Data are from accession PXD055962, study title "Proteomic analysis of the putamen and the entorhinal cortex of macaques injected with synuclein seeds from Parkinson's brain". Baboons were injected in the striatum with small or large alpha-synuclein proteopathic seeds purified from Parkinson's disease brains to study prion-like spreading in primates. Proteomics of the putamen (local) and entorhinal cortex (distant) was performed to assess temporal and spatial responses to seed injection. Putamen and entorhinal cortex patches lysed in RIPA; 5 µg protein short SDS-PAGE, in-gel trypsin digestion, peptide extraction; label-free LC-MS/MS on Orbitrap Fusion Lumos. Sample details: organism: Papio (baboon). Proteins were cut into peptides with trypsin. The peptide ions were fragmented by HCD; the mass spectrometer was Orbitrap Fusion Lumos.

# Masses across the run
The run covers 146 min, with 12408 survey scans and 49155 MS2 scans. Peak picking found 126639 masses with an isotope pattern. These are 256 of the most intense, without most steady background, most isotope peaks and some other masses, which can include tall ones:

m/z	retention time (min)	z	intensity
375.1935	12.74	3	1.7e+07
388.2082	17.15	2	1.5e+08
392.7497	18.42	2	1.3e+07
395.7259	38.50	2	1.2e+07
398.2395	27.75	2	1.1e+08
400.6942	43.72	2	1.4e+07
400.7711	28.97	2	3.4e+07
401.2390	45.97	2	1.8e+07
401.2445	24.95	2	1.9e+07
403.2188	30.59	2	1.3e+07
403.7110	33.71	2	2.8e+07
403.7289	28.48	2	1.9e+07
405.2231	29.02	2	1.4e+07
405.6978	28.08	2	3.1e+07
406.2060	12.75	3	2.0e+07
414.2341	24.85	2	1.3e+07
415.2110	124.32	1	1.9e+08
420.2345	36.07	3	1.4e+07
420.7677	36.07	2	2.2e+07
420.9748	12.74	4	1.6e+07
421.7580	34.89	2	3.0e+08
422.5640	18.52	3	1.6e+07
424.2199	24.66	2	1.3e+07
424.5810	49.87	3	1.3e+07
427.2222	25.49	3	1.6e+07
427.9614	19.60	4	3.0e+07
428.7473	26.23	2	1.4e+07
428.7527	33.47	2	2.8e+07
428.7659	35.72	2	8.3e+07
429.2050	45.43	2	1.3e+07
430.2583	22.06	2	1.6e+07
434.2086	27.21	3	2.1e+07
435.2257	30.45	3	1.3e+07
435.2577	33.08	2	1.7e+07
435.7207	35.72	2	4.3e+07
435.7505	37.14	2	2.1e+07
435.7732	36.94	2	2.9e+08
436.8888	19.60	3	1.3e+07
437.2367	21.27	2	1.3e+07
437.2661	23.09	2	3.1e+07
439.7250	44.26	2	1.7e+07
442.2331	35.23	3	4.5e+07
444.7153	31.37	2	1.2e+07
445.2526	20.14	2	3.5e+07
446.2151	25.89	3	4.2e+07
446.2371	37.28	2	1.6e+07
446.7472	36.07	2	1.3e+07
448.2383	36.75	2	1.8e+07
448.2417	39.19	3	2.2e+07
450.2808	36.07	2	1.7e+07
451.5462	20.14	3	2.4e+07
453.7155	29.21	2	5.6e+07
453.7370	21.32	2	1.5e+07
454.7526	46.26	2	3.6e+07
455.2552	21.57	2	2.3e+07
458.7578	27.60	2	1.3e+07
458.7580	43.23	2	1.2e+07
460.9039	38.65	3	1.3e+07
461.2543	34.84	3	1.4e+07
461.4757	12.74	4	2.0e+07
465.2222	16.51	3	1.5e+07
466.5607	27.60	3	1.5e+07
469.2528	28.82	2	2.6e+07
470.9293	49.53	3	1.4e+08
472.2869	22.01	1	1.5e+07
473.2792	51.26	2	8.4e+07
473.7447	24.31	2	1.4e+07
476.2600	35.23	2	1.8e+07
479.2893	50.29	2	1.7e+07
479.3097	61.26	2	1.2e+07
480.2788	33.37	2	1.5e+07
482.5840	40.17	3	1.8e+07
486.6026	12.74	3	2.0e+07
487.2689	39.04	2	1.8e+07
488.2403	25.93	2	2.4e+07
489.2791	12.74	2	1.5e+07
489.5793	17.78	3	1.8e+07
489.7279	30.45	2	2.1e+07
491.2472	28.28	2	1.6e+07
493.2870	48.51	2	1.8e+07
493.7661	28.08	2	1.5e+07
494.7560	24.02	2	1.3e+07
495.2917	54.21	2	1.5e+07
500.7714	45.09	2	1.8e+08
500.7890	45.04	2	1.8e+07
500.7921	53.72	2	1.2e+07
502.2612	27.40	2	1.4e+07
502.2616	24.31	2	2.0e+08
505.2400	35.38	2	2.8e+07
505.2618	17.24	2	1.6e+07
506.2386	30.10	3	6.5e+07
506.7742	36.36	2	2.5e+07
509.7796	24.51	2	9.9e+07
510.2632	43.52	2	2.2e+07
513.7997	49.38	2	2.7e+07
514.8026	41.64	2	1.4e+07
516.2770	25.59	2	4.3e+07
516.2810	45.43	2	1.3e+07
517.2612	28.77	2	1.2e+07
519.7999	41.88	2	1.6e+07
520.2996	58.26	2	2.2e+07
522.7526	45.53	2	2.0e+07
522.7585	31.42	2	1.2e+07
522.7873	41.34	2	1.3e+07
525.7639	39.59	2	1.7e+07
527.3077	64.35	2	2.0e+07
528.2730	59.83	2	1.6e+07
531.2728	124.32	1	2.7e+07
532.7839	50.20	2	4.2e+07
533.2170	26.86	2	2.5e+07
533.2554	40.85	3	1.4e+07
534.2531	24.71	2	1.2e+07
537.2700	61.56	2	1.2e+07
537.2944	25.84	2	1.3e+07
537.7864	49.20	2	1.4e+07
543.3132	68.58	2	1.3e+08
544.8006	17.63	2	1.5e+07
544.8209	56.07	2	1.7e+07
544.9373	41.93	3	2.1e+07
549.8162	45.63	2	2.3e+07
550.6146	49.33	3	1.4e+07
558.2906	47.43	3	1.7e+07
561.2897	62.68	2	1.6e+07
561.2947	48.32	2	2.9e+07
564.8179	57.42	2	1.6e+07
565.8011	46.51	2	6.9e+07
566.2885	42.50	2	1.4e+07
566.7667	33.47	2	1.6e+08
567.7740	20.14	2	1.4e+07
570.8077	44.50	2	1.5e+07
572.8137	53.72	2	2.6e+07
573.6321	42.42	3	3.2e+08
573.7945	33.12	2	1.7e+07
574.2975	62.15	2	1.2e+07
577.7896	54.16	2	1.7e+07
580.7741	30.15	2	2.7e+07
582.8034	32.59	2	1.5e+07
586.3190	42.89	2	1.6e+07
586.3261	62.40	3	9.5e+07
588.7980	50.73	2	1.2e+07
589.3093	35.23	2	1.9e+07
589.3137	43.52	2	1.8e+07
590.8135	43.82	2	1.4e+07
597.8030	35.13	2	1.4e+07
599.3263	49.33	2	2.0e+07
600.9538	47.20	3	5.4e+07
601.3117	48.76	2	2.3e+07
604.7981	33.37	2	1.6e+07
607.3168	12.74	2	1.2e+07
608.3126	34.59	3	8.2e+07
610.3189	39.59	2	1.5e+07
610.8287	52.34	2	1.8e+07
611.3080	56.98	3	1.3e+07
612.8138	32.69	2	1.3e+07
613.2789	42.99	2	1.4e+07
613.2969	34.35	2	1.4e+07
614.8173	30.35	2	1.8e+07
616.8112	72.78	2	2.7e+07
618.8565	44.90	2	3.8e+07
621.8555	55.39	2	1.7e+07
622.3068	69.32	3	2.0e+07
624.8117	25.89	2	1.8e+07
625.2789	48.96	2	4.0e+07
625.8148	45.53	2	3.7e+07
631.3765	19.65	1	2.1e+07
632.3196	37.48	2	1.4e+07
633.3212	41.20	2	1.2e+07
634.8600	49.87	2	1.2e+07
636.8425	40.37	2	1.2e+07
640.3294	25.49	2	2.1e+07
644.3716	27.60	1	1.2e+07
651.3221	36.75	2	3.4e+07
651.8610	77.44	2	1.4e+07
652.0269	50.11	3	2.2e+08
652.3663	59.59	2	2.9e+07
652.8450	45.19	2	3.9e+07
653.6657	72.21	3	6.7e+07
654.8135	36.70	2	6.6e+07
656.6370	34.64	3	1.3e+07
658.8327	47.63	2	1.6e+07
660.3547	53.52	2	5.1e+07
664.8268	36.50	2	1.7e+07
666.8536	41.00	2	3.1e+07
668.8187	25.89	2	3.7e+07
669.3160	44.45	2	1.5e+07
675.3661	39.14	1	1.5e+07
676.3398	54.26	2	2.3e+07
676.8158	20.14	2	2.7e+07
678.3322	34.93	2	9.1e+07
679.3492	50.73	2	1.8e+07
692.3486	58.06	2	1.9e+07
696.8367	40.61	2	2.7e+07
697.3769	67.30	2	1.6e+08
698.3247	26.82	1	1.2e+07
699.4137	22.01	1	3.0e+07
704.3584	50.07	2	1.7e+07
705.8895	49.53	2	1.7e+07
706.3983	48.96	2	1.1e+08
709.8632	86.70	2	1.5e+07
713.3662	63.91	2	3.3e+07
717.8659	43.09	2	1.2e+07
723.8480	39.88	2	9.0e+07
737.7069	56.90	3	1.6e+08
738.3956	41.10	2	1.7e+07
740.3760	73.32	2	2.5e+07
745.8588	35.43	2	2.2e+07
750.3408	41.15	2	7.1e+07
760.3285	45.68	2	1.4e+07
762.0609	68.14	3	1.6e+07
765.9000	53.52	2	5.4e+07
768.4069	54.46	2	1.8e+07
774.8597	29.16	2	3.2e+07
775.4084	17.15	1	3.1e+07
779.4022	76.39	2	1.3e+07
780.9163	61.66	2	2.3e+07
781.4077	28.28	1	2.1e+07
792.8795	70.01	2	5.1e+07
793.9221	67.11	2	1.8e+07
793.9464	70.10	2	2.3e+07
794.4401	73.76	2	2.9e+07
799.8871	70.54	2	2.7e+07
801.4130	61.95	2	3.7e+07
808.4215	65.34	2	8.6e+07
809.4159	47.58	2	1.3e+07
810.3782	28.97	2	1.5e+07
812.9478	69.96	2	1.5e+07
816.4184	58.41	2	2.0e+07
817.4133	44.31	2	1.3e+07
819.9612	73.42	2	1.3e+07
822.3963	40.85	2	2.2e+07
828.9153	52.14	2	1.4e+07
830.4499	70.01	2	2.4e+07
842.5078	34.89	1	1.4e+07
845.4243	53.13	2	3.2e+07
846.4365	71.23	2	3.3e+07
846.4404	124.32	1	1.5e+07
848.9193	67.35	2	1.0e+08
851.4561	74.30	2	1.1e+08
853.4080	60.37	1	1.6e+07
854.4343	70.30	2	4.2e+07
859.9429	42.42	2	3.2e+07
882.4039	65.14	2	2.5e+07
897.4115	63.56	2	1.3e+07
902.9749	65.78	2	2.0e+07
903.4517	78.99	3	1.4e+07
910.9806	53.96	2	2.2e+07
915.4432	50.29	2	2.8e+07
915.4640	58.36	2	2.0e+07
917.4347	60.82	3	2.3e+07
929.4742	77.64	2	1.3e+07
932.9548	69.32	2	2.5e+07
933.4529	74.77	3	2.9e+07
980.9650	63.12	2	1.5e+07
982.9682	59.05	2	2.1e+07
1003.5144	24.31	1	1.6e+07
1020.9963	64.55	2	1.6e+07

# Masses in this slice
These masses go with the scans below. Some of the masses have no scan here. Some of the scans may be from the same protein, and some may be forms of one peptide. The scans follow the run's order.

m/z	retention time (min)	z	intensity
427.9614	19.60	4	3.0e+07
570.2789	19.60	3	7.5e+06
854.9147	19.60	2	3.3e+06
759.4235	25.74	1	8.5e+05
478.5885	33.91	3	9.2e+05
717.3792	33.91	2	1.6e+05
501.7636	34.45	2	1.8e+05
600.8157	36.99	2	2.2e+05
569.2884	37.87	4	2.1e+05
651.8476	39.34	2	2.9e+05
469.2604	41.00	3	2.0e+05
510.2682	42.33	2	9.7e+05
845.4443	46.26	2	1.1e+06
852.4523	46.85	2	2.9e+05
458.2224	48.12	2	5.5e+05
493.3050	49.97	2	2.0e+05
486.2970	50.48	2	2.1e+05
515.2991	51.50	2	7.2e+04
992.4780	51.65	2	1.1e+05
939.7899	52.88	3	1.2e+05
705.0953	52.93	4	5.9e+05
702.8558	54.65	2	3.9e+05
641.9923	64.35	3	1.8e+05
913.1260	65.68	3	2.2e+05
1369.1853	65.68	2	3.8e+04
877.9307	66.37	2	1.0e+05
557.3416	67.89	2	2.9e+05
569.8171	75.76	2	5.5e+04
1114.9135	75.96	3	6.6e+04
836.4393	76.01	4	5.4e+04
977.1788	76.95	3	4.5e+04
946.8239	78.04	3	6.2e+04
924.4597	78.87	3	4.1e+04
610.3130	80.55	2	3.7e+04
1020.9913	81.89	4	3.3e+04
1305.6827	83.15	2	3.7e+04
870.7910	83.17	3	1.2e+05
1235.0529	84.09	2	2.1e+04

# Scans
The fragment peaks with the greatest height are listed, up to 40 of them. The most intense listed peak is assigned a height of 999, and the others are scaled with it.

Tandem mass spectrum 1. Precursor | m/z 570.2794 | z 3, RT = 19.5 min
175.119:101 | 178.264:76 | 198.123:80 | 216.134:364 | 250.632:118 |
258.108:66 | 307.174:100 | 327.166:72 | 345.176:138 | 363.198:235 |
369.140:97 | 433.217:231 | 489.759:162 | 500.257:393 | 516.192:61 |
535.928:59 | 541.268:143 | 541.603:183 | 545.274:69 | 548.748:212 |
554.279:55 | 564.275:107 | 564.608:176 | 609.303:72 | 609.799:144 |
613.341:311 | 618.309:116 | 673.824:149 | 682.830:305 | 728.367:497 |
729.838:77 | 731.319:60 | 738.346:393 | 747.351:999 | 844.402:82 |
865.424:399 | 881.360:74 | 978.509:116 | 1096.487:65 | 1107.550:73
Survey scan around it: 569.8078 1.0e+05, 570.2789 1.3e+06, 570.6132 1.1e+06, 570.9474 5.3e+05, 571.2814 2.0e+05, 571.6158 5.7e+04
Peptide candidates:
#1 SKEEQELHDIHSTR, probability 99%
Source protein: Neuronal membrane glycoprotein M6-a (GPM6A, A0A8I5MVU4, Papio anubis)
Ions assigned:
ion	m/z
y1	175.119
y3	363.198
y4	500.257
y4^2	250.632
y5	613.341
y5^2	307.174
y6	728.367
y7	865.424
y7^2	433.217
y8	978.509
y8^2	489.759
y9	1107.550
y9^2	554.279
y10^2	618.309
y11^2	682.830
y12^2	747.351
y13^3	541.268
b2	216.134
b3	345.176
b6	731.319
b7	844.402
b9	1096.487
b9^2	548.748
b11^2	673.824
y9-H2O^2	545.274
y10-H2O^2	609.303
y10-NH3^2	609.799
y12-H2O^2	738.346
b2-H2O	198.123
b3-H2O	327.166
parent-H2O^3	564.275
parent-NH3^3	564.608
int. EQ	258.108
int. EEQE	516.192
y13^3 M+1	541.603

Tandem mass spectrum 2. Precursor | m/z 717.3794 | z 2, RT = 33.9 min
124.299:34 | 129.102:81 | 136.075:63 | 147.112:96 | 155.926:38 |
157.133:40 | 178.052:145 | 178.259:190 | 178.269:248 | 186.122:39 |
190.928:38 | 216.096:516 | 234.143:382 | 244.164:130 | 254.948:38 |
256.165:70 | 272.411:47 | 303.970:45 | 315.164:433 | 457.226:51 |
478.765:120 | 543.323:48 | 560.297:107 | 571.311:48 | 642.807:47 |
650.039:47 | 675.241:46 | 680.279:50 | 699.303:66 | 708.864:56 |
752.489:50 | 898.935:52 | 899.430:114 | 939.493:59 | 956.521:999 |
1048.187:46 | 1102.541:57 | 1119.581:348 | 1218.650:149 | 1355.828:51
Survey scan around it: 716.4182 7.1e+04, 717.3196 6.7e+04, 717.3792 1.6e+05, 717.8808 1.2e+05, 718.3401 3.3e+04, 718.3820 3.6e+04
Peptide candidates:
#1 TNVYPNFRPTPK, probability 90%
Source protein: NADH dehydrogenase [ubiquinone] 1 beta subcomplex subunit 4 (NDUFB4, A0A096NXW1, Papio anubis)
Ions assigned:
ion	m/z
y1	147.112
y2	244.164
y8	956.521
y8^2	478.765
y9	1119.581
y9^2	560.297
y10	1218.650
b2	216.096
b3	315.164
y1-H2O	129.102
y8-NH3	939.493
parent-NH3^2	708.864
immonium Y	136.075

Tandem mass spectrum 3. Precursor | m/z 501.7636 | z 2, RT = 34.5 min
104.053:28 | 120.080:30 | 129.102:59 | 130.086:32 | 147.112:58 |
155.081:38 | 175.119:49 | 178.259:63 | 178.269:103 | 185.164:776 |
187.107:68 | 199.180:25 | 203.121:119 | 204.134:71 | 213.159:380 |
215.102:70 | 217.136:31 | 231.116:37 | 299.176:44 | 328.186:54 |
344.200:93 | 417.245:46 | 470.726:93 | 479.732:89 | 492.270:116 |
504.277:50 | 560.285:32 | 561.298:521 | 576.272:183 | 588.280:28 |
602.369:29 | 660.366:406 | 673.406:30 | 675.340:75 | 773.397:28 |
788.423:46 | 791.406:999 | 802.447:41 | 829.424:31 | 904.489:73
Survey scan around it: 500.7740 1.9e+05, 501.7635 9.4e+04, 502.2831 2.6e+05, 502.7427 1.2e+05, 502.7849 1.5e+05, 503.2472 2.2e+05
Peptide candidates:
#1 DVLVGADSAR, probability 90%
Source protein: Synaptogyrin (SYNGR2, A0A096NT64, Papio anubis)
Ions assigned:
ion	m/z
y1	175.119
y6	576.272
y7	675.340
y8	788.423
b2	215.102
b3	328.186
a2	187.107
Probable co-eluting peptide: VIMVGSGGVGK (2+), giving y1 147.112, y2 204.134, b2 213.159, b3 344.200, y5 417.245, y6 504.277, y7 561.298, y8 660.366, y9 791.406, y10 904.489

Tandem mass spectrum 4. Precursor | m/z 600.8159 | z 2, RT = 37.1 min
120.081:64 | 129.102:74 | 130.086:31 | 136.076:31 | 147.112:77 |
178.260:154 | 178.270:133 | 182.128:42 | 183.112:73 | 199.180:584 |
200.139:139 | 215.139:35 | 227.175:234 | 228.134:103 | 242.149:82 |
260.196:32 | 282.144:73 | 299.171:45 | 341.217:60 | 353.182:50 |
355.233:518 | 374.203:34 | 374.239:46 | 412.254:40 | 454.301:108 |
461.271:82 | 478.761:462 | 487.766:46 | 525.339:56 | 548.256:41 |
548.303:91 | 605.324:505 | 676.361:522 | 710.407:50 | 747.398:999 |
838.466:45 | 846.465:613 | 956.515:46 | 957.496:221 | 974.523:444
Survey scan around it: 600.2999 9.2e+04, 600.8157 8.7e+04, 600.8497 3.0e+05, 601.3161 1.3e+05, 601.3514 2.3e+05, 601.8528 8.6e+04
Peptide candidates:
#1 FSQQYSTIVK, probability 65%
Source protein: Microtubule actin crosslinking factor 1 (MACF1, A0A096N0N1, Papio anubis), if the peptide is right
Ions assigned:
ion	m/z
y1	147.112
y6	710.407
y7	838.466
y1-H2O	129.102
y1-NH3	130.086
immonium F	120.081
immonium Y	136.076
Probable co-eluting peptide: LIQVAAGSSNLK (2+), giving b2 227.175, y2 260.196, b3 355.233, y3 374.239, b4 454.301, y4 461.271, b5 525.339, y5 548.303, y6 605.324, y7 676.361, y8 747.398, y9 846.465, y10 974.523

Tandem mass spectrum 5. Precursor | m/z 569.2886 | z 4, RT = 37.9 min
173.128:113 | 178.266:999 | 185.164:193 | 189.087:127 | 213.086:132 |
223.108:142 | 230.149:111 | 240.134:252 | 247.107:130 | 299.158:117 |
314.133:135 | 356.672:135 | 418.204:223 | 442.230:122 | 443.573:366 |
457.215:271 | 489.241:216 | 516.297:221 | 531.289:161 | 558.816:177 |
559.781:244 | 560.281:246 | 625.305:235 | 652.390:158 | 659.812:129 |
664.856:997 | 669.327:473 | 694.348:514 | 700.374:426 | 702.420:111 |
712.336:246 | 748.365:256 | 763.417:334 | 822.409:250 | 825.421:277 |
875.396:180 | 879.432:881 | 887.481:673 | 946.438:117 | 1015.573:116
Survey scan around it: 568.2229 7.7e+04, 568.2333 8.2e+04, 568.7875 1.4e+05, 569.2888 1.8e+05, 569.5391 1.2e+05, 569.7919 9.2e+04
Peptide candidates:
#1 GRQDPASYAPDTKPSDLQLSK, probability 90%
Source protein: Modulator of VRAC current 1 (MLC1, A0A2I3LZ86, Papio anubis)
Ions assigned:
ion	m/z
y8	887.481
y9	1015.573
y10^2	558.816
y12^2	664.856
y12^3	443.573
y13^2	700.374
y15^2	825.421
b4	457.215
b6	625.305
b7	712.336
b7^2	356.672
b8	875.396
b9	946.438
int. PDT	314.133
int. PDTK	442.230

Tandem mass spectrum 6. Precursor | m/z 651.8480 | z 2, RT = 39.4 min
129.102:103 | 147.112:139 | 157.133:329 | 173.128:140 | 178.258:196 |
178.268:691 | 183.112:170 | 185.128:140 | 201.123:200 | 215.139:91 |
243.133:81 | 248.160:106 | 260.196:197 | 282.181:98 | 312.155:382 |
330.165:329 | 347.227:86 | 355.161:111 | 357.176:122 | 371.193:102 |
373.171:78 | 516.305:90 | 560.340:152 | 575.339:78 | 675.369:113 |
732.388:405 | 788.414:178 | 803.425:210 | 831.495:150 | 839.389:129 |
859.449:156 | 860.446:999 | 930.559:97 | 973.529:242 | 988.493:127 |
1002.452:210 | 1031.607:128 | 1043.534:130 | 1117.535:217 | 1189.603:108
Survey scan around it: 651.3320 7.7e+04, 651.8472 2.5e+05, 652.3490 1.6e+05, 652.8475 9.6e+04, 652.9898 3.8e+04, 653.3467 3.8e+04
Peptide candidates:
#1 ISELGAGN[Deamidated]GGVVTK, probability 99%
Source protein: Dual specificity mitogen-activated protein kinase kinase 2 (MAP2K2, A0A0A0MWB2, Papio anubis)
Ions assigned:
ion	m/z
y1	147.112
y2	248.160
y3	347.227
y6	560.340
y7	675.369
y8	732.388
y9	803.425
y10	860.446
y11	973.529
y13	1189.603
b2	201.123
b3	330.165
y1-H2O	129.102
b2-H2O	183.112
b3-H2O	312.155
b10-H2O	839.389
a2	173.128
int. EL-CO	215.139
int. EL	243.133
int. ELGA	371.193

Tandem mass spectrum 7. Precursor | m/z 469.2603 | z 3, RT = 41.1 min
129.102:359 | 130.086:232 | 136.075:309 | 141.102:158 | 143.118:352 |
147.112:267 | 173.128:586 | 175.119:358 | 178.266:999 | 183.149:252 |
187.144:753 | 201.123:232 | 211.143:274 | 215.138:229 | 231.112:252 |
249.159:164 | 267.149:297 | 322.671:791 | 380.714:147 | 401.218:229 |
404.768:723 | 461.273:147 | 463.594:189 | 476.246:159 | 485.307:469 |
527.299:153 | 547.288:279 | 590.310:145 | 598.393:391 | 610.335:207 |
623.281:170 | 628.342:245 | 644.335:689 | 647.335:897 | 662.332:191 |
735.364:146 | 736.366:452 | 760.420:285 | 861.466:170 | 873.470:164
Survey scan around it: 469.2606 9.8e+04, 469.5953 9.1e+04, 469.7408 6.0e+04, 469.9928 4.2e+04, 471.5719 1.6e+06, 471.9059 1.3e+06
Peptide candidates:
#1 QFGIVTIGEEK[Carbamidomethyl]K, probability 65%
#2 QFGIVTIGEE[Carbamidomethyl]KK, probability 10%
Source protein: Neuronal membrane glycoprotein M6-a (GPM6A, A0A8I5MVU4, Papio anubis), if the peptide is right
Ions assigned (best match):
ion	m/z
y1	147.112
y3	461.273
y4	590.310
y5	647.335
y6	760.420
y6^2	380.714
y7	861.466
y1-H2O	129.102
y1-NH3	130.086
b5-H2O	527.299
b6-H2O	628.342

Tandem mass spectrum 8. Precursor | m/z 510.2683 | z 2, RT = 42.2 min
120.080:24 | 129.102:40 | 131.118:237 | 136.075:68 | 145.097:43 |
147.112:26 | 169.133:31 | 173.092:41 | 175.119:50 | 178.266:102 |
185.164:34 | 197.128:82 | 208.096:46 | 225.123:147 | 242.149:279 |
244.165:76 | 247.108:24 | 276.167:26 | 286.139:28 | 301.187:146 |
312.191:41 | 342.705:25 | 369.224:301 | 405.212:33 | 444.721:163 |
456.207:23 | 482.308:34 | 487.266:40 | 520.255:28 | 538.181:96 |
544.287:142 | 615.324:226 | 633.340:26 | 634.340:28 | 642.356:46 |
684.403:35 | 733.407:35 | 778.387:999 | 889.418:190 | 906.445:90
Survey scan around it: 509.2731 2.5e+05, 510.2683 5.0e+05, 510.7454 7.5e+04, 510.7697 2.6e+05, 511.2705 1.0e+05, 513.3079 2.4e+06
Peptide candidates:
#1 LQYAGWGPK, probability 99%
Source protein: A-type potassium channel modulatory protein DPP6 (DPP6, A0A2I3LJ98, Papio anubis)
Ions assigned:
ion	m/z
y1	147.112
y2	244.165
y3	301.187
y4	487.266
y5	544.287
y6	615.324
y7	778.387
y8	906.445
b2	242.149
b3	405.212
y1-H2O	129.102
y8-NH3	889.418
b2-NH3	225.123
immonium Y	136.075

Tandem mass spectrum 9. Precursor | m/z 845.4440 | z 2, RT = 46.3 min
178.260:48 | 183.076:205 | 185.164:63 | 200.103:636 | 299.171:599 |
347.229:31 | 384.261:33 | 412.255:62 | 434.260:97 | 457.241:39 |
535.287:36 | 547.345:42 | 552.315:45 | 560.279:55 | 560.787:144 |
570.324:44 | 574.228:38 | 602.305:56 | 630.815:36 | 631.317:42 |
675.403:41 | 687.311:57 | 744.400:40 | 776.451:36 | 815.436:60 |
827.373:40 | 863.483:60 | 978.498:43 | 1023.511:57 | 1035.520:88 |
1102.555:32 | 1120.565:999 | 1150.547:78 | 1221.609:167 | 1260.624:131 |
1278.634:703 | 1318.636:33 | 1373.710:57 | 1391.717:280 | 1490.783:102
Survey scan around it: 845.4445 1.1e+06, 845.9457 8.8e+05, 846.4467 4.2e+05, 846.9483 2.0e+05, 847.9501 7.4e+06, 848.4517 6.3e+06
Peptide candidates:
#1 AQVIGTPC[Carbamidomethyl]STQISSLK, probability 99%
Source protein: Oligodendrocyte-myelin glycoprotein (OMG, A0A096N4E2, Papio anubis)
Ions assigned:
ion	m/z
y3	347.229
y4	434.260
y5	547.345
y6	675.403
y7	776.451
y8	863.483
y9	1023.511
y10	1120.565
y10^2	560.787
y11	1221.609
y12	1278.634
y13	1391.717
y14	1490.783
b2	200.103
b3	299.171
b4	412.255
b6	570.324
y10-H2O	1102.555
y11-H2O^2	602.305
y12-H2O	1260.624
y12-H2O^2	630.815
y13-H2O	1373.710
b2-NH3	183.076
b6-H2O	552.315
a4	384.261
int. PC[Carbamidomethyl]STQ	574.228
int. PC[Carbamidomethyl]STQI	687.311
y12-H2O^2 M+1	631.317

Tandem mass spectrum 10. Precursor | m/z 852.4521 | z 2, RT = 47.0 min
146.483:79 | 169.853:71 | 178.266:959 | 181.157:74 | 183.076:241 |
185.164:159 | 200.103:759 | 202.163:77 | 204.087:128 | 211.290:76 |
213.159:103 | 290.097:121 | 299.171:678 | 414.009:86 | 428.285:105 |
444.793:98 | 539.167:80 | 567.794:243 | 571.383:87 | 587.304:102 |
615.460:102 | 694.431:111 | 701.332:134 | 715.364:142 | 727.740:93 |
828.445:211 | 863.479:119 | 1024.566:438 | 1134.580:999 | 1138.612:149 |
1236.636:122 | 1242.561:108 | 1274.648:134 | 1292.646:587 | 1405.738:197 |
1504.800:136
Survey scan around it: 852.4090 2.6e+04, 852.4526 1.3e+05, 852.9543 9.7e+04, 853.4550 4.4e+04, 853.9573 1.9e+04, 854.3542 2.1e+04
Peptide candidates:
#1 AQVIGTPC[Propionamide]STQISSLK, probability 40%
Source protein: Oligodendrocyte-myelin glycoprotein (OMG, A0A096N4E2, Papio anubis), if the peptide is right
Ions assigned:
ion	m/z
y8	863.479
y10	1134.580
y10^2	567.794
y12	1292.646
y13	1405.738
y14	1504.800
b2	200.103
b3	299.171
y12-H2O	1274.648
b2-NH3	183.076
int. VI-CO	185.164
int. VI	213.159
int. PC[Propionamide]STQI	701.332

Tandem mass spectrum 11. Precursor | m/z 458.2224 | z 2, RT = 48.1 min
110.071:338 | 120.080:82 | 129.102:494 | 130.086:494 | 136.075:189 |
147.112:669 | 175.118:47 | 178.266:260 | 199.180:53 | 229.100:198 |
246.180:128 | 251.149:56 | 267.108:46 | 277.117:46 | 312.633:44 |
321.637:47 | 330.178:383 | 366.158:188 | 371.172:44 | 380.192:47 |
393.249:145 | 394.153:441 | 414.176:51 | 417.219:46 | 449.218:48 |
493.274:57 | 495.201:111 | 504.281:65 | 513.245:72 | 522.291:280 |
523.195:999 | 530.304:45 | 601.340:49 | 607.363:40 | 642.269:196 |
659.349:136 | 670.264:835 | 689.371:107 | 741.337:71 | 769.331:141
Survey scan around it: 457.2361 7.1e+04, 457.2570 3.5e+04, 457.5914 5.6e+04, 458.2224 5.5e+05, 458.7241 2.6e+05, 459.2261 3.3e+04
Peptide candidates: no reliable match
Seems to contain ions of: HLEIIYAINQR (3+), giving y1 175.118, b2 251.149, b3 380.192, y3 417.219, b4 493.274, y4 530.304, y5 601.340

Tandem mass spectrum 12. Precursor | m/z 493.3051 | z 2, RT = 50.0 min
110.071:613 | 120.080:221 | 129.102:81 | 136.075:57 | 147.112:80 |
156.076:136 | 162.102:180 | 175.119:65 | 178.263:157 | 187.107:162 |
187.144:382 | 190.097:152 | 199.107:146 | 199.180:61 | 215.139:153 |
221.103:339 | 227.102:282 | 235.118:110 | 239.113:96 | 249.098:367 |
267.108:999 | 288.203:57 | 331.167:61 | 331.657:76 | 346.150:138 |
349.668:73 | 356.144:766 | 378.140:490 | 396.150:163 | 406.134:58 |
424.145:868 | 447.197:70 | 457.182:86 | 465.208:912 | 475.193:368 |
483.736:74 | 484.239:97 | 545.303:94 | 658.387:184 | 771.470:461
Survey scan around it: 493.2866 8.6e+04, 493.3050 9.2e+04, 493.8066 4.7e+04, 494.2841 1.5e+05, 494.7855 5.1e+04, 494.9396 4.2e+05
Peptide candidates:
#1 TIILEQLR, probability 90%
Source protein: Gamma-aminobutyric acid type B receptor subunit 2 (GABBR2, A0A096P125, Papio anubis)
Ions assigned:
ion	m/z
y1	175.119
y2	288.203
y4	545.303
y5	658.387
y6	771.470
b2	215.139
a2	187.144

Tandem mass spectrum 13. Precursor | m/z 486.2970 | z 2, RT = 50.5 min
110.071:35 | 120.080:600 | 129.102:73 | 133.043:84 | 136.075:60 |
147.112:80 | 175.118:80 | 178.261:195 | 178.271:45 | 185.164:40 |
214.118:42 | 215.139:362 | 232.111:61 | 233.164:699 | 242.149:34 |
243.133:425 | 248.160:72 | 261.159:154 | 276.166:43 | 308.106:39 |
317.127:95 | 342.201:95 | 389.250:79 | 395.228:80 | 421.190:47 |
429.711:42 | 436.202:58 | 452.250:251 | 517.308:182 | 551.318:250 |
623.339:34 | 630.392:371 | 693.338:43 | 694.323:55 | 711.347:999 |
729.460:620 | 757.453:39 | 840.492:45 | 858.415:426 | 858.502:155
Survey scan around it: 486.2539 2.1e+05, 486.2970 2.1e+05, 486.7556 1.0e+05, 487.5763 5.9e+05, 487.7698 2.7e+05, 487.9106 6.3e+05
Peptide candidates:
#1 LEVLQLTR, probability 99%
Source protein: Chromosome 6 open reading frame 136 (C6orf136, A0A2I3M916, Papio anubis)
Ions assigned:
ion	m/z
y1	175.118
y2	276.166
y3	389.250
y4	517.308
y5	630.392
y6	729.460
y7	858.502
b2	243.133
b3	342.201
y7-H2O	840.492
a2	215.139

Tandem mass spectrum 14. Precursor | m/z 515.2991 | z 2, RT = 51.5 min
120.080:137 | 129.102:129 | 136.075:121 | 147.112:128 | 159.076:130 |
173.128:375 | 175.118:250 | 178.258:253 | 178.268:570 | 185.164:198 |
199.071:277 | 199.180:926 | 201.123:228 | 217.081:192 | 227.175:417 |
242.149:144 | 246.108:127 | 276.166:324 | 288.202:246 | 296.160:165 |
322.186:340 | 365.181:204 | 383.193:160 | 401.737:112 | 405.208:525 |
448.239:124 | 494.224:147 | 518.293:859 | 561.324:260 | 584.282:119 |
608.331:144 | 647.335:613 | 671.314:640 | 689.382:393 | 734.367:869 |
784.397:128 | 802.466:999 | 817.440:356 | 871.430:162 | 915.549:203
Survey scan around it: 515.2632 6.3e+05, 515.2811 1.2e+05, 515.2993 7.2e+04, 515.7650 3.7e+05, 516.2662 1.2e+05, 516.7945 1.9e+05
Peptide candidates:
#1 VLDELTLAR, probability 45%
#2 VLGSRERGR, probability 5%
Source protein: Keratin, type I cytoskeletal 16 (KRT16, P08779, Homo sapiens) (or a close relative), a common contaminant, if the peptide is right
Ions assigned (best match):
ion	m/z
y1	175.118
y7	817.440
a2	185.164
Probable co-eluting peptide: LLLQLEATK (2+), giving y1 147.112, b2 227.175, y4 448.239, y5 561.324, y6 689.382, y7 802.466, y8 915.549

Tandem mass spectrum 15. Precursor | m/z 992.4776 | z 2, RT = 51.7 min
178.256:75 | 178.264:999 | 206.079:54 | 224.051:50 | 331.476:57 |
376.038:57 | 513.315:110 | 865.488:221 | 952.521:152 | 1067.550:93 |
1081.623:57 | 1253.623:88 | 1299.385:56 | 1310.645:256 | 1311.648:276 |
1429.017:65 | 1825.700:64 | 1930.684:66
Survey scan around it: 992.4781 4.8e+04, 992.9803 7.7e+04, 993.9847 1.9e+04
Peptide candidates:
#1 NSAGGTSVGWDSPPASPLQR, probability 90%
Source protein: Alpha-1-syntrophin (CDK5RAP1, A0A8I5N6C2, Papio anubis)
Ions assigned:
ion	m/z
y4	513.315
y8	865.488
y9	952.521
y10	1067.550
y11	1253.623
y12	1310.645
y12 M+1	1311.648

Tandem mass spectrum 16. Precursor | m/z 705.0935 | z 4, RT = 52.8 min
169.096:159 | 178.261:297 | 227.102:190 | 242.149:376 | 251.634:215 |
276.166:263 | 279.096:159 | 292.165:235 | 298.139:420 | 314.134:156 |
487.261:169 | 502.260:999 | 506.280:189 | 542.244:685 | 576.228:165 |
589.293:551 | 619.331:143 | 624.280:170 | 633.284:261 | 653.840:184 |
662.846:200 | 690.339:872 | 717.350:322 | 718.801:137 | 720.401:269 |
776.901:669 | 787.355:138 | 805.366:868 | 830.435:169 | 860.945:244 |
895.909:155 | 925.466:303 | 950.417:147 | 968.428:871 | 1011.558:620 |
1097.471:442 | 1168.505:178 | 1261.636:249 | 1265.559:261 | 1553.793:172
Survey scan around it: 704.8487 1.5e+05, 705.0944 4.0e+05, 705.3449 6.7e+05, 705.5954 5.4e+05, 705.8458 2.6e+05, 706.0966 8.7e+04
Peptide candidates:
#1 YKPSHLATLPESLDPAEYDTSPETR, probability 99%
Source protein: NADH dehydrogenase [ubiquinone] 1 beta subcomplex subunit 4 (NDUFB4, A0A096NXW1, Papio anubis)
Ions assigned:
ion	m/z
y2	276.166
y4	502.260
y4^2	251.634
y5	589.293
y6	690.339
y7	805.366
y8	968.428
y9	1097.471
y10	1168.505
y11	1265.559
y11^2	633.284
b2	292.165
b9	1011.558
b9^2	506.280
b11^2	619.331
b12^2	662.846
b14^2	776.901
b16^2	860.945
b17^2	925.466
y7-H2O	787.355
y8-H2O	950.417
y11-H2O^2	624.280
b12-H2O^2	653.840
int. PA	169.096
int. PE	227.102
int. YD	279.096
int. PAE	298.139
int. PES	314.134
int. PESLD	542.244
int. PAEYD	576.228

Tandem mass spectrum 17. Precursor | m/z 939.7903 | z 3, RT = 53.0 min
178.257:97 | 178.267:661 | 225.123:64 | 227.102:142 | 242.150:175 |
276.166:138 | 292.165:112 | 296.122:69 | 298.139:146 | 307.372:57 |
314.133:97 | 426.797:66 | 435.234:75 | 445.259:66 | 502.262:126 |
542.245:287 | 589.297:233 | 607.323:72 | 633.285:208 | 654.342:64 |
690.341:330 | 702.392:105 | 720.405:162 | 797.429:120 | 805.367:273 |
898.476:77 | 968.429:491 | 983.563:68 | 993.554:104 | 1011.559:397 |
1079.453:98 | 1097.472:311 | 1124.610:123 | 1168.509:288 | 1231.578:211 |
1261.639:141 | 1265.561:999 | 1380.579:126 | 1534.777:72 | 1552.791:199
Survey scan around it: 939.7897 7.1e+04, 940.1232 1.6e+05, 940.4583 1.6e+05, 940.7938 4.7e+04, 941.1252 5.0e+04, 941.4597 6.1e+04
The same neutral mass as scan 16, in a different charge state and at about the same time. Recurring here: scan 16's y5, y6, y7, y8, y9, y10, y11 and y11^2.
Peptide candidates:
#1 YKPSHLATLPESLDPAEYDTSPETR, probability 99%
Source protein: NADH dehydrogenase [ubiquinone] 1 beta subcomplex subunit 4 (NDUFB4, A0A096NXW1, Papio anubis)
Ions assigned:
ion	m/z
y2	276.166
y4	502.262
y5	589.297
y6	690.341
y7	805.367
y8	968.429
y9	1097.472
y10	1168.509
y11	1265.561
y11^2	633.285
y12	1380.579
b2	292.165
b7	797.429
b8	898.476
b9	1011.559
b14	1552.791
y9-H2O	1079.453
b9-H2O	993.554
b14-H2O	1534.777
a9	983.563
int. PE	227.102
int. PES-H2O	296.122
int. PAE	298.139
int. PES	314.133
int. PSHL	435.234
int. PESLD	542.245

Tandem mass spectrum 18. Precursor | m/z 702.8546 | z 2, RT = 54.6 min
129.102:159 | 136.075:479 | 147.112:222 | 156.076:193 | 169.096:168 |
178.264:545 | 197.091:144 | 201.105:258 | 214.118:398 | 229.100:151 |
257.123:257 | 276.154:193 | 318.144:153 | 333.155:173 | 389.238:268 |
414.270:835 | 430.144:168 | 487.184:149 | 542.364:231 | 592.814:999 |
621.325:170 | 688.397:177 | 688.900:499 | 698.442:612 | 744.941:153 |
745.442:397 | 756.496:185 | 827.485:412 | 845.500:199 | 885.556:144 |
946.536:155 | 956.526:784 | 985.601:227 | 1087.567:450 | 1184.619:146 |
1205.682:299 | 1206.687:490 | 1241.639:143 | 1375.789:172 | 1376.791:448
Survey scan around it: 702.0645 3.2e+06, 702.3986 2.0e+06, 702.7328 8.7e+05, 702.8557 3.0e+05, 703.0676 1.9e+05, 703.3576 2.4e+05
Peptide candidates: none found

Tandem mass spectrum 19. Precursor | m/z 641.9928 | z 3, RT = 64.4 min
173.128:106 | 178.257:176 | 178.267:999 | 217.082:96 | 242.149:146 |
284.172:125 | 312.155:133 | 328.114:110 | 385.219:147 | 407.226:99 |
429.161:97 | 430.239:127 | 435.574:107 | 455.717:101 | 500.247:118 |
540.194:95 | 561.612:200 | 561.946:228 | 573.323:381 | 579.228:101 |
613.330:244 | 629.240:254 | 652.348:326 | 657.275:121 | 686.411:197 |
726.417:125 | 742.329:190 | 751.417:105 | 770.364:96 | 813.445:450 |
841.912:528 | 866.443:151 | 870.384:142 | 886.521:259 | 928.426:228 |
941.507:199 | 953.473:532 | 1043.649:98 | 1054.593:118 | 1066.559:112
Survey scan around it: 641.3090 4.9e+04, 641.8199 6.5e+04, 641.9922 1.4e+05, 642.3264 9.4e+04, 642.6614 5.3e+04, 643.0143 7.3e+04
Peptide candidates:
#1 GALPDDTEALQSLIDTHK, probability 99%
Source protein: Microtubule actin crosslinking factor 1 (MACF1, A0A096N0N1, Papio anubis)
Ions assigned:
ion	m/z
y2	284.172
y3	385.219
y4	500.247
y5	613.330
y6	726.417
y7	813.445
y7^2	407.226
y8	941.507
y9	1054.593
y15^2	841.912
y15^3	561.612
b3	242.149
b9	870.384
int. PDD	328.114
int. PDDT	429.161
int. PDDTEA	629.240
y15^3 M+1	561.946

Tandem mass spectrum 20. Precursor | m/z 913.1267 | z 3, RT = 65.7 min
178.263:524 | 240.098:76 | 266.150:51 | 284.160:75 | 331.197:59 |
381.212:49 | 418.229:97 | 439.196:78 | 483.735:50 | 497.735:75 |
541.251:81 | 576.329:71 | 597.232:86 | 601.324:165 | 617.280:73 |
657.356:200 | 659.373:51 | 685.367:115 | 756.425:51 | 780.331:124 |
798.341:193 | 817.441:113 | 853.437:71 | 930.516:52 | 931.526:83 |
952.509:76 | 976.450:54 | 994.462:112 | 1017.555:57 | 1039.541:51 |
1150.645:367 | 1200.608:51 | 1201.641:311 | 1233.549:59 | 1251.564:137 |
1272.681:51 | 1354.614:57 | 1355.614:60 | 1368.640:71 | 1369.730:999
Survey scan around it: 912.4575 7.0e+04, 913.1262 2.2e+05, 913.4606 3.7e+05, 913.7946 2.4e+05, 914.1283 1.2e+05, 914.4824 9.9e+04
Peptide candidates:
#1 QPSWDPSPVSSTVPAPSSLSAAAVSPSK, probability 90%
Source protein: Reticulon (RTN4, A0A096N0R3, Papio anubis)
Ions assigned:
ion	m/z
y3	331.197
y4	418.229
y7	659.373
y9	817.441
y10	930.516
y11	1017.555
y13	1201.641
y13^2	601.324
y14	1272.681
y15	1369.730
y15^2	685.367
b7	798.341
b9	994.462
b13	1368.640
b5-NH3	597.232
b7-H2O	780.331
b9-H2O	976.450
b12-H2O	1251.564
int. PAP	266.150
int. SPV	284.160
int. PSPV	381.212

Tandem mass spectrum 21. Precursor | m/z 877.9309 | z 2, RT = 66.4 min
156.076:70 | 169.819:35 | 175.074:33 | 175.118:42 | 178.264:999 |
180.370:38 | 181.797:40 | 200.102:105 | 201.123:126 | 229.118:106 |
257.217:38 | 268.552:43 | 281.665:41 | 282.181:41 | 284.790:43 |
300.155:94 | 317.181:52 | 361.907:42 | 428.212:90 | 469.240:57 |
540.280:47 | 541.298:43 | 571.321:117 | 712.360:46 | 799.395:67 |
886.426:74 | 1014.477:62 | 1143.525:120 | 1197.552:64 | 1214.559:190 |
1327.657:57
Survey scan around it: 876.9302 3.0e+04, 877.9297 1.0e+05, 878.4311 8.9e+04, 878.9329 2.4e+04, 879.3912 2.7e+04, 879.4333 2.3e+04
Peptide candidates:
#1 DLAQLAEQSSTAAELAH, probability 99%
Source protein: MAGUK p55 scaffold protein 2 (MPP2, A0A096P5Y8, Papio anubis)
Ions assigned:
ion	m/z
y1	156.076
y4	469.240
y5	540.280
y7	712.360
y8	799.395
y9	886.426
y10	1014.477
y11	1143.525
y12	1214.559
y13	1327.657
b2	229.118
b3	300.155
b4	428.212
b5	541.298
a2	201.123
int. AQ	200.102

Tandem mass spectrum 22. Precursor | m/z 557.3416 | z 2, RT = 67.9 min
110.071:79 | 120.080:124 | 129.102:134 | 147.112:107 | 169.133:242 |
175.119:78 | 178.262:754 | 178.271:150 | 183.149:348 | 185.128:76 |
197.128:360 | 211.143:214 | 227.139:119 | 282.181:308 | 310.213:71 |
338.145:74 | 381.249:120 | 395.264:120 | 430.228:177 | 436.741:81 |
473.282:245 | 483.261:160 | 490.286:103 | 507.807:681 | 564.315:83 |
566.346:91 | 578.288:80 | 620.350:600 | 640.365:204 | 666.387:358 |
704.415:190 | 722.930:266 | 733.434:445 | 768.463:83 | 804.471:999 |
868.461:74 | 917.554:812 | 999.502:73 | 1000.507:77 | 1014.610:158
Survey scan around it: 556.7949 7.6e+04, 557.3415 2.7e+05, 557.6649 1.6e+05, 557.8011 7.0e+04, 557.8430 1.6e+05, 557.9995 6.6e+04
Peptide candidates:
#1 VPLALFALNR, probability 99%
Source protein: Peptidase D (PEPD, A0A2I3MAL4, Papio anubis)
Ions assigned:
ion	m/z
y1	175.119
y4	473.282
y5	620.350
y6	733.434
y7	804.471
y8	917.554
y9	1014.610
y9^2	507.807
b2	197.128
b3	310.213
b4	381.249
a2	169.133
int. PL-CO	183.149
int. LA	185.128
int. PL	211.143
int. PLA	282.181
int. PLAL	395.264
immonium F	120.080

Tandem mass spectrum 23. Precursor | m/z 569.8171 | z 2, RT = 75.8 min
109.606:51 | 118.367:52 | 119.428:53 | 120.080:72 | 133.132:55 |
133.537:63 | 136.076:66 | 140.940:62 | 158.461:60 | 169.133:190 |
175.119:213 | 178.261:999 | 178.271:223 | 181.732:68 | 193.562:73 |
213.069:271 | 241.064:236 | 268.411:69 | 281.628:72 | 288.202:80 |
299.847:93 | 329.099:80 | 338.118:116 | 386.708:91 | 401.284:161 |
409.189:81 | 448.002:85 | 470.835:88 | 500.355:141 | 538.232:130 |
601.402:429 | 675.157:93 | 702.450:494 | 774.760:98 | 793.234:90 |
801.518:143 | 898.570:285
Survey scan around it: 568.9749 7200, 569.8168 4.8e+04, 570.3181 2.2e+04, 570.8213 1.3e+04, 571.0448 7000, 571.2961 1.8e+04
Peptide candidates:
#1 C[Pyro-carbamidomethyl]PPVTTVLIR, probability 75%
Source protein: Amyloid beta protein binding family A member 1 (APBA1, A0A096P1Q2, Papio anubis), if the peptide is right
Ions assigned:
ion	m/z
y1	175.119
y2	288.202
y3	401.284
y4	500.355
y5	601.402
y6	702.450
y7	801.518
y8	898.570
b2	241.064
b3	338.118
b5	538.232
a2	213.069

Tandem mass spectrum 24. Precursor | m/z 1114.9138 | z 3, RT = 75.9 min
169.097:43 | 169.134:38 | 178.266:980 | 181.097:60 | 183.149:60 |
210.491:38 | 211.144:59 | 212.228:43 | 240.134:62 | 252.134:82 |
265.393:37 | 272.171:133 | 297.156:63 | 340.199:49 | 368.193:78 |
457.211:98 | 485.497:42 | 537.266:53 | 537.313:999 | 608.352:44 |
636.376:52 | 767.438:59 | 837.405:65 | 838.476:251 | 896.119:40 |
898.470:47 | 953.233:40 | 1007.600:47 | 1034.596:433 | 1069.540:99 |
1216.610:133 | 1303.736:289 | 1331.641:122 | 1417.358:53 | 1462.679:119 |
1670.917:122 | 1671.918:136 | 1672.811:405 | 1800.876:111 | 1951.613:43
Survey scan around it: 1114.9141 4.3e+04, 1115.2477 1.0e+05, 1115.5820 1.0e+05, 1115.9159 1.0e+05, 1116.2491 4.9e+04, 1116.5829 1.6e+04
Peptide candidates:
#1 KPAAAGLSAAPVPTAPAAGAPLMDFGNDFVPPAPR, probability 90%
Source protein: Reticulon (RTN4, A0A096N0R3, Papio anubis)
Ions assigned:
ion	m/z
y2	272.171
y5	537.313
y6	636.376
y8	898.470
y10	1069.540
y11	1216.610
y12	1331.641
y13	1462.679
y15	1672.811
y17	1800.876
b9	767.438
b10	838.476
b12	1034.596
b15	1303.736
b20	1670.917
b6-NH3^2	240.134
int. PA	169.097
int. PL-CO	183.149
int. PL	211.144
int. PAAG	297.156
int. PAAAG	368.193
int. PLMD	457.211
b20 M+1	1671.918

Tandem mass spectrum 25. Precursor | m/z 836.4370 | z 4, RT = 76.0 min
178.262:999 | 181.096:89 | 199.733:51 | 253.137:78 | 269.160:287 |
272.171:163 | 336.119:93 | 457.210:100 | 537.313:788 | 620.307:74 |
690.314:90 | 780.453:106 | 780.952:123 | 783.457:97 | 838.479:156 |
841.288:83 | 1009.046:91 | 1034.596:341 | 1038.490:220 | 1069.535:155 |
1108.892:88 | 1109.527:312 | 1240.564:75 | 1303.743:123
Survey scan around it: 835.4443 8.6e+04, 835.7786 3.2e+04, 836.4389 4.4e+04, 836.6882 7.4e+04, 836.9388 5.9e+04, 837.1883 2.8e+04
The same neutral mass as scan 24, at another charge and at about the same time. Recurring here: that scan's b10, b12, b15, y2, y5 and y10.
Peptide candidates:
#1 KPAAAGLSAAPVPTAPAAGAPLMDFGNDFVPPAPR, probability 60%
Source protein: Reticulon (RTN4, A0A096N0R3, Papio anubis), if the peptide is right
Ions assigned:
ion	m/z
y2	272.171
y5	537.313
y5^2	269.160
y7	783.457
y10	1069.535
b10	838.479
b12	1034.596
b15	1303.743
int. PLMD	457.210
Probable co-eluting peptide: IMQSSSEVGYDAMAGDFVNMVEK (3+), giving y5 620.307, y9 1038.490, y10 1109.527, y11 1240.564

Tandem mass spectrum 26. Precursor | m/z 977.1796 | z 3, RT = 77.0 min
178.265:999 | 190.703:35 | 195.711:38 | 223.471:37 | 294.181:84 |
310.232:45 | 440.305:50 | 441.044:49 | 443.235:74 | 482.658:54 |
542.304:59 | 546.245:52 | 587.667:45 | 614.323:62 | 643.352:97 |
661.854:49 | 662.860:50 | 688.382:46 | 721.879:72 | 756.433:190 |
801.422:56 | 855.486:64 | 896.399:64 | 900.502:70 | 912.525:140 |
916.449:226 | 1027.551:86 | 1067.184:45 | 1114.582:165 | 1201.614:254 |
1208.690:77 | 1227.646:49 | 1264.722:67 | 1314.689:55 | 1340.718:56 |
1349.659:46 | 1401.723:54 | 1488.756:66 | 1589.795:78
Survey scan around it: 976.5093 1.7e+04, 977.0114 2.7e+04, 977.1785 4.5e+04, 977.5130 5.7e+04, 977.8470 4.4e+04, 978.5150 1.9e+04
Peptide candidates:
#1 YRVPADVDPLTITSSLSSDGVLTVNGPR, probability 99%
Source protein: Alpha-crystallin B chain (CRYAB, A0A2I3N502, Papio anubis)
Ions assigned:
ion	m/z
y4	443.235
y5	542.304
y6	643.352
y7	756.433
y9	912.525
y10	1027.551
y11	1114.582
y12	1201.614
y13	1314.689
y14	1401.723
y15	1488.756
y16	1589.795
b7	801.422
b8	916.449
b11	1227.646
b11^2	614.323
b12	1340.718
b12-H2O^2	661.854

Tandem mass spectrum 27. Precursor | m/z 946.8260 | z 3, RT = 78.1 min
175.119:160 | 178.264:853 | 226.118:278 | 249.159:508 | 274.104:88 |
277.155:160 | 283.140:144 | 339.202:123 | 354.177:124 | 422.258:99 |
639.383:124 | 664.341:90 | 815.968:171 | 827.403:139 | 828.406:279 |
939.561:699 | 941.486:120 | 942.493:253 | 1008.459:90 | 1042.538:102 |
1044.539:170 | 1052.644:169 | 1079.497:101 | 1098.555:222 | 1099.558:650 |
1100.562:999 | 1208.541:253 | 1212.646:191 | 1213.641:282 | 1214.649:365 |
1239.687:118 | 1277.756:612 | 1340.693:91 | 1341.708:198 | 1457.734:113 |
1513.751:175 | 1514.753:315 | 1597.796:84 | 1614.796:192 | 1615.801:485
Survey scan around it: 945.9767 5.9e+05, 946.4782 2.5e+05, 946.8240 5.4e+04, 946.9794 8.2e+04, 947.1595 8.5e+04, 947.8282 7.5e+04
Peptide candidates:
#1 EPEPAQLN[Deamidated]GAAEPGAGAPQLPEALLLQR, probability 85%
Source protein: Alpha-1-syntrophin (CDK5RAP1, A0A8I5N6C2, Papio anubis)
Ions assigned:
ion	m/z
y1	175.119
y8	939.561
y9	1052.644
y11	1277.756
y11^2	639.383
y16^2	815.968
b10	1008.459
b11	1079.497
b12	1208.541
int. PGA	226.118
int. PGAG	283.140
int. PQL	339.202
int. GAPQ	354.177

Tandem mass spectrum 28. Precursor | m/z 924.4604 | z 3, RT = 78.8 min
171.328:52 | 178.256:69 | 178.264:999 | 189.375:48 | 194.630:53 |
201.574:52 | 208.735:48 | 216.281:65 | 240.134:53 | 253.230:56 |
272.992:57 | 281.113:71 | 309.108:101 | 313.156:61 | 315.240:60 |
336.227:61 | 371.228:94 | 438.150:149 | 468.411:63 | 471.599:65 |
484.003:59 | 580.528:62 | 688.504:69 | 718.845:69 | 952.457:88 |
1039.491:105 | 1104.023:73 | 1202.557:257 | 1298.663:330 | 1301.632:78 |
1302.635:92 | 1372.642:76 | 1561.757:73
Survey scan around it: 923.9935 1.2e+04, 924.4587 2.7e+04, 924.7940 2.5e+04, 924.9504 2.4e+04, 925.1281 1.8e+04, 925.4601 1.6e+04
Peptide candidates:
#1 EKIPLQMEELSTAVYSDDDLFLSK, probability 90%
Source protein: Reticulon (RTN4, A0A096N0R3, Papio anubis)
Ions assigned:
ion	m/z
y8	952.457
y9	1039.491
y10	1202.557
y11	1301.632
b3	371.228
b11	1298.663
b2-H2O	240.134
y11 M+1	1302.635

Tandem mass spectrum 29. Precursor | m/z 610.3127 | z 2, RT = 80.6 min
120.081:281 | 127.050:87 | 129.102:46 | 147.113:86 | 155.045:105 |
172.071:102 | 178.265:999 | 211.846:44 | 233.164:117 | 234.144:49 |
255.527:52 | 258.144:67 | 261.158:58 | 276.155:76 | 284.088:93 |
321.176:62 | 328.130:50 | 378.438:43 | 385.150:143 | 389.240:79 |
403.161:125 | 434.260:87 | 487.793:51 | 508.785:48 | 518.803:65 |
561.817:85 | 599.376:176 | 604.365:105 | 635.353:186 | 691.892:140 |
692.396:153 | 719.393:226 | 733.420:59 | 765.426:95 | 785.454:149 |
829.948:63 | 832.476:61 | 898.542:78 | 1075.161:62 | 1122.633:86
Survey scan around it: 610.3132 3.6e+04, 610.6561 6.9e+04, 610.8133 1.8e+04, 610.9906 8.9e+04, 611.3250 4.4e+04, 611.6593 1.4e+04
Peptide candidates:
#1 [Gln->pyro-Glu]-QEFIDGILSSK, probability 99%
Source protein: Dystonin (DST, A0A8I5R645, Papio anubis)
Ions assigned:
ion	m/z
y1	147.113
y2	234.144
y3	321.176
y4	434.260
y6	604.365
y7	719.393
y8	832.476
y1-H2O	129.102
immonium F	120.081
Probable co-eluting peptide: GNEFLFSHLWPLIEK (3+), giving b2 172.071, y2 276.155, y3 389.240, y5 599.376, y6 785.454, y7 898.542, y9 1122.633

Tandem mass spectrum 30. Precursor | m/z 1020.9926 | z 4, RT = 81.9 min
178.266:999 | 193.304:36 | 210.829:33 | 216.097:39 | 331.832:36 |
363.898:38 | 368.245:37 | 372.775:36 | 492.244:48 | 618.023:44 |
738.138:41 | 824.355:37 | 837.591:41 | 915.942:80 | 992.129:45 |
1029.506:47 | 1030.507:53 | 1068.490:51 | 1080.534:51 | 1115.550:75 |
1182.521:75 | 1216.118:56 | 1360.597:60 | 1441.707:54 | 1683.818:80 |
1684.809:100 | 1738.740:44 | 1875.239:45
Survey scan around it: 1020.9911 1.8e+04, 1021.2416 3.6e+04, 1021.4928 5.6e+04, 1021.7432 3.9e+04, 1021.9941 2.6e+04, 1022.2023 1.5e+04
Peptide candidates:
#1 SGAYITC[Carbamidomethyl]APFNPAATESIATNIFPLLGDHTSENKTDEK, probability 90%
Source protein: Reticulon (RTN4, A0A096N0R3, Papio anubis)
Ions assigned:
ion	m/z
y12	1360.597
y15	1683.818
y16^2	915.942
y18^2	1029.506
y20^2	1115.550
b3	216.097
b5	492.244
b8	824.355
b10	1068.490
b11	1182.521
y27-NH3^2	1441.707
y15 M+1	1684.809

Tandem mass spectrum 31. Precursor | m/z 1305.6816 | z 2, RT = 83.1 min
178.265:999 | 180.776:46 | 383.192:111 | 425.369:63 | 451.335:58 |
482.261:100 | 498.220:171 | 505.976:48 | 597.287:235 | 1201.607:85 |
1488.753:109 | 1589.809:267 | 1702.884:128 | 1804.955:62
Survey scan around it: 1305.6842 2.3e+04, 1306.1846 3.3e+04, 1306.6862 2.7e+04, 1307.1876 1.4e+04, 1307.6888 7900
Against scan 26, the neutral mass is about 319.17 Da lighter. Shared peaks include scan 26's y12, y15 and y16. Shifted by that mass: scan 26's b7 to 482.261 (b5 here), b8 to 597.287 (b6 here).
Peptide candidates:
#1 VPADVDPLTITSSLSSDGVLTVNGPR, probability 90%
Source protein: Alpha-crystallin B chain (CRYAB, A0A2I3N502, Papio anubis)
Ions assigned:
ion	m/z
y12	1201.607
y15	1488.753
y16	1589.809
y17	1702.884
b4	383.192
b5	482.261
b6	597.287
int. PADVD	498.220

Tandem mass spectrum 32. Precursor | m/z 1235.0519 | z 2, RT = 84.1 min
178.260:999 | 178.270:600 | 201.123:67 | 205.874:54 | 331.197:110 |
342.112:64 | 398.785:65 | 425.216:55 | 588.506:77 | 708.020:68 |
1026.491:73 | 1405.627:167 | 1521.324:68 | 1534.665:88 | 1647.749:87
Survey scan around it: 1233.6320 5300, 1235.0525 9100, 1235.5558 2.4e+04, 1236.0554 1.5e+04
Peptide candidates:
#1 DLTEFSELEYSEMGSSFSVSPK, probability 60%
Source protein: Reticulon (RTN4, A0A096N0R3, Papio anubis), if the peptide is right
Ions assigned:
ion	m/z
y3	331.197
y10	1026.491
y13	1405.627
y14	1534.665
y15	1647.749
a2	201.123

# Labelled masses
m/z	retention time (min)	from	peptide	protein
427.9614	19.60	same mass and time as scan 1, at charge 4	SKEEQELHDIHSTR	GPM6A
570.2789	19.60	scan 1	SKEEQELHDIHSTR	GPM6A
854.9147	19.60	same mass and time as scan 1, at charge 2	SKEEQELHDIHSTR	GPM6A
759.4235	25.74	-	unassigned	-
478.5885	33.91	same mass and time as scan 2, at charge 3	TNVYPNFRPTPK	NDUFB4
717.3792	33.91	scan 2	TNVYPNFRPTPK	NDUFB4
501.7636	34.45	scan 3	DVLVGADSAR	SYNGR2
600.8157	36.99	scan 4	FSQQYSTIVK (uncertain)	MACF1, if the peptide is right
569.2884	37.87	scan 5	GRQDPASYAPDTKPSDLQLSK	MLC1
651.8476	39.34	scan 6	ISELGAGN[Deamidated]GGVVTK	MAP2K2
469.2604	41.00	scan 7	QFGIVTIGEEK[Carbamidomethyl]K (uncertain)	GPM6A, if the peptide is right
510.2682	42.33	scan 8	LQYAGWGPK	DPP6
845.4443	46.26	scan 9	AQVIGTPC[Carbamidomethyl]STQISSLK	OMG
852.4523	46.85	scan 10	AQVIGTPC[Propionamide]STQISSLK (only a guess)	OMG, if the peptide is right
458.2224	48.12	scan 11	unassigned	-
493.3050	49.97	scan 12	TIILEQLR	GABBR2
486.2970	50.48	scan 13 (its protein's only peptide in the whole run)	LEVLQLTR	C6orf136 (rests on one peptide)
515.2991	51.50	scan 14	VLDELTLAR (only a guess)	KRT16 of Homo sapiens (or a close relative), a contaminant, if the peptide is right
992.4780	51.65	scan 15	NSAGGTSVGWDSPPASPLQR	CDK5RAP1
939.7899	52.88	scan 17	YKPSHLATLPESLDPAEYDTSPETR	NDUFB4
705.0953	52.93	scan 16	YKPSHLATLPESLDPAEYDTSPETR	NDUFB4
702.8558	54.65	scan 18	unassigned	-
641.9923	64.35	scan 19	GALPDDTEALQSLIDTHK	MACF1
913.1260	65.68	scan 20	QPSWDPSPVSSTVPAPSSLSAAAVSPSK	RTN4
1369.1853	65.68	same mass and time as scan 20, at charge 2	QPSWDPSPVSSTVPAPSSLSAAAVSPSK	RTN4
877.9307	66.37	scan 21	DLAQLAEQSSTAAELAH	MPP2
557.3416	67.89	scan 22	VPLALFALNR	PEPD
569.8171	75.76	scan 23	C[Pyro-carbamidomethyl]PPVTTVLIR (uncertain)	APBA1, if the peptide is right
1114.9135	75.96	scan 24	KPAAAGLSAAPVPTAPAAGAPLMDFGNDFVPPAPR	RTN4
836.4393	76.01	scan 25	KPAAAGLSAAPVPTAPAAGAPLMDFGNDFVPPAPR (uncertain)	RTN4, if the peptide is right
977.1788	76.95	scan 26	YRVPADVDPLTITSSLSSDGVLTVNGPR	CRYAB
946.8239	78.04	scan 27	EPEPAQLN[Deamidated]GAAEPGAGAPQLPEALLLQR	CDK5RAP1
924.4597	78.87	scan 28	EKIPLQMEELSTAVYSDDDLFLSK	RTN4
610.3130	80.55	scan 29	[Gln->pyro-Glu]-QEFIDGILSSK	DST
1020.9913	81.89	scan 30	SGAYITC[Carbamidomethyl]APFNPAATESIATNIFPLLGDHTSENKTDEK	RTN4
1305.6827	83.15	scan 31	VPADVDPLTITSSLSSDGVLTVNGPR	CRYAB
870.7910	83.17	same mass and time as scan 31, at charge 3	VPADVDPLTITSSLSSDGVLTVNGPR	CRYAB
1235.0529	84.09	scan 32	DLTEFSELEYSEMGSSFSVSPK (uncertain)	RTN4, if the peptide is right

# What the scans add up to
- Scans 2, 16 and 17: 2 peptides of NADH dehydrogenase [ubiquinone] 1 beta subcomplex subunit 4 (NDUFB4, A0A096NXW1, Papio anubis). These scans cover residues 6-30 and 73-84 of its 128 residues.
- Scans 15 and 27: 2 peptides of Alpha-1-syntrophin (CDK5RAP1, A0A8I5N6C2, Papio anubis). These scans cover residues 58-85 and 178-197 of its 508 residues.
- Scans 20, 24, 28 and 30: 4 peptides of Reticulon (RTN4, A0A096N0R3, Papio anubis). These scans cover residues 58-92, 106-133, 460-497 and 828-851 of its 1194 residues. Scans 25 and 32 may belong here too.
- Scans 26 and 31: 2 peptides of Alpha-crystallin B chain (CRYAB, A0A2I3N502, Papio anubis). These scans cover residues 122-149 of its 175 residues.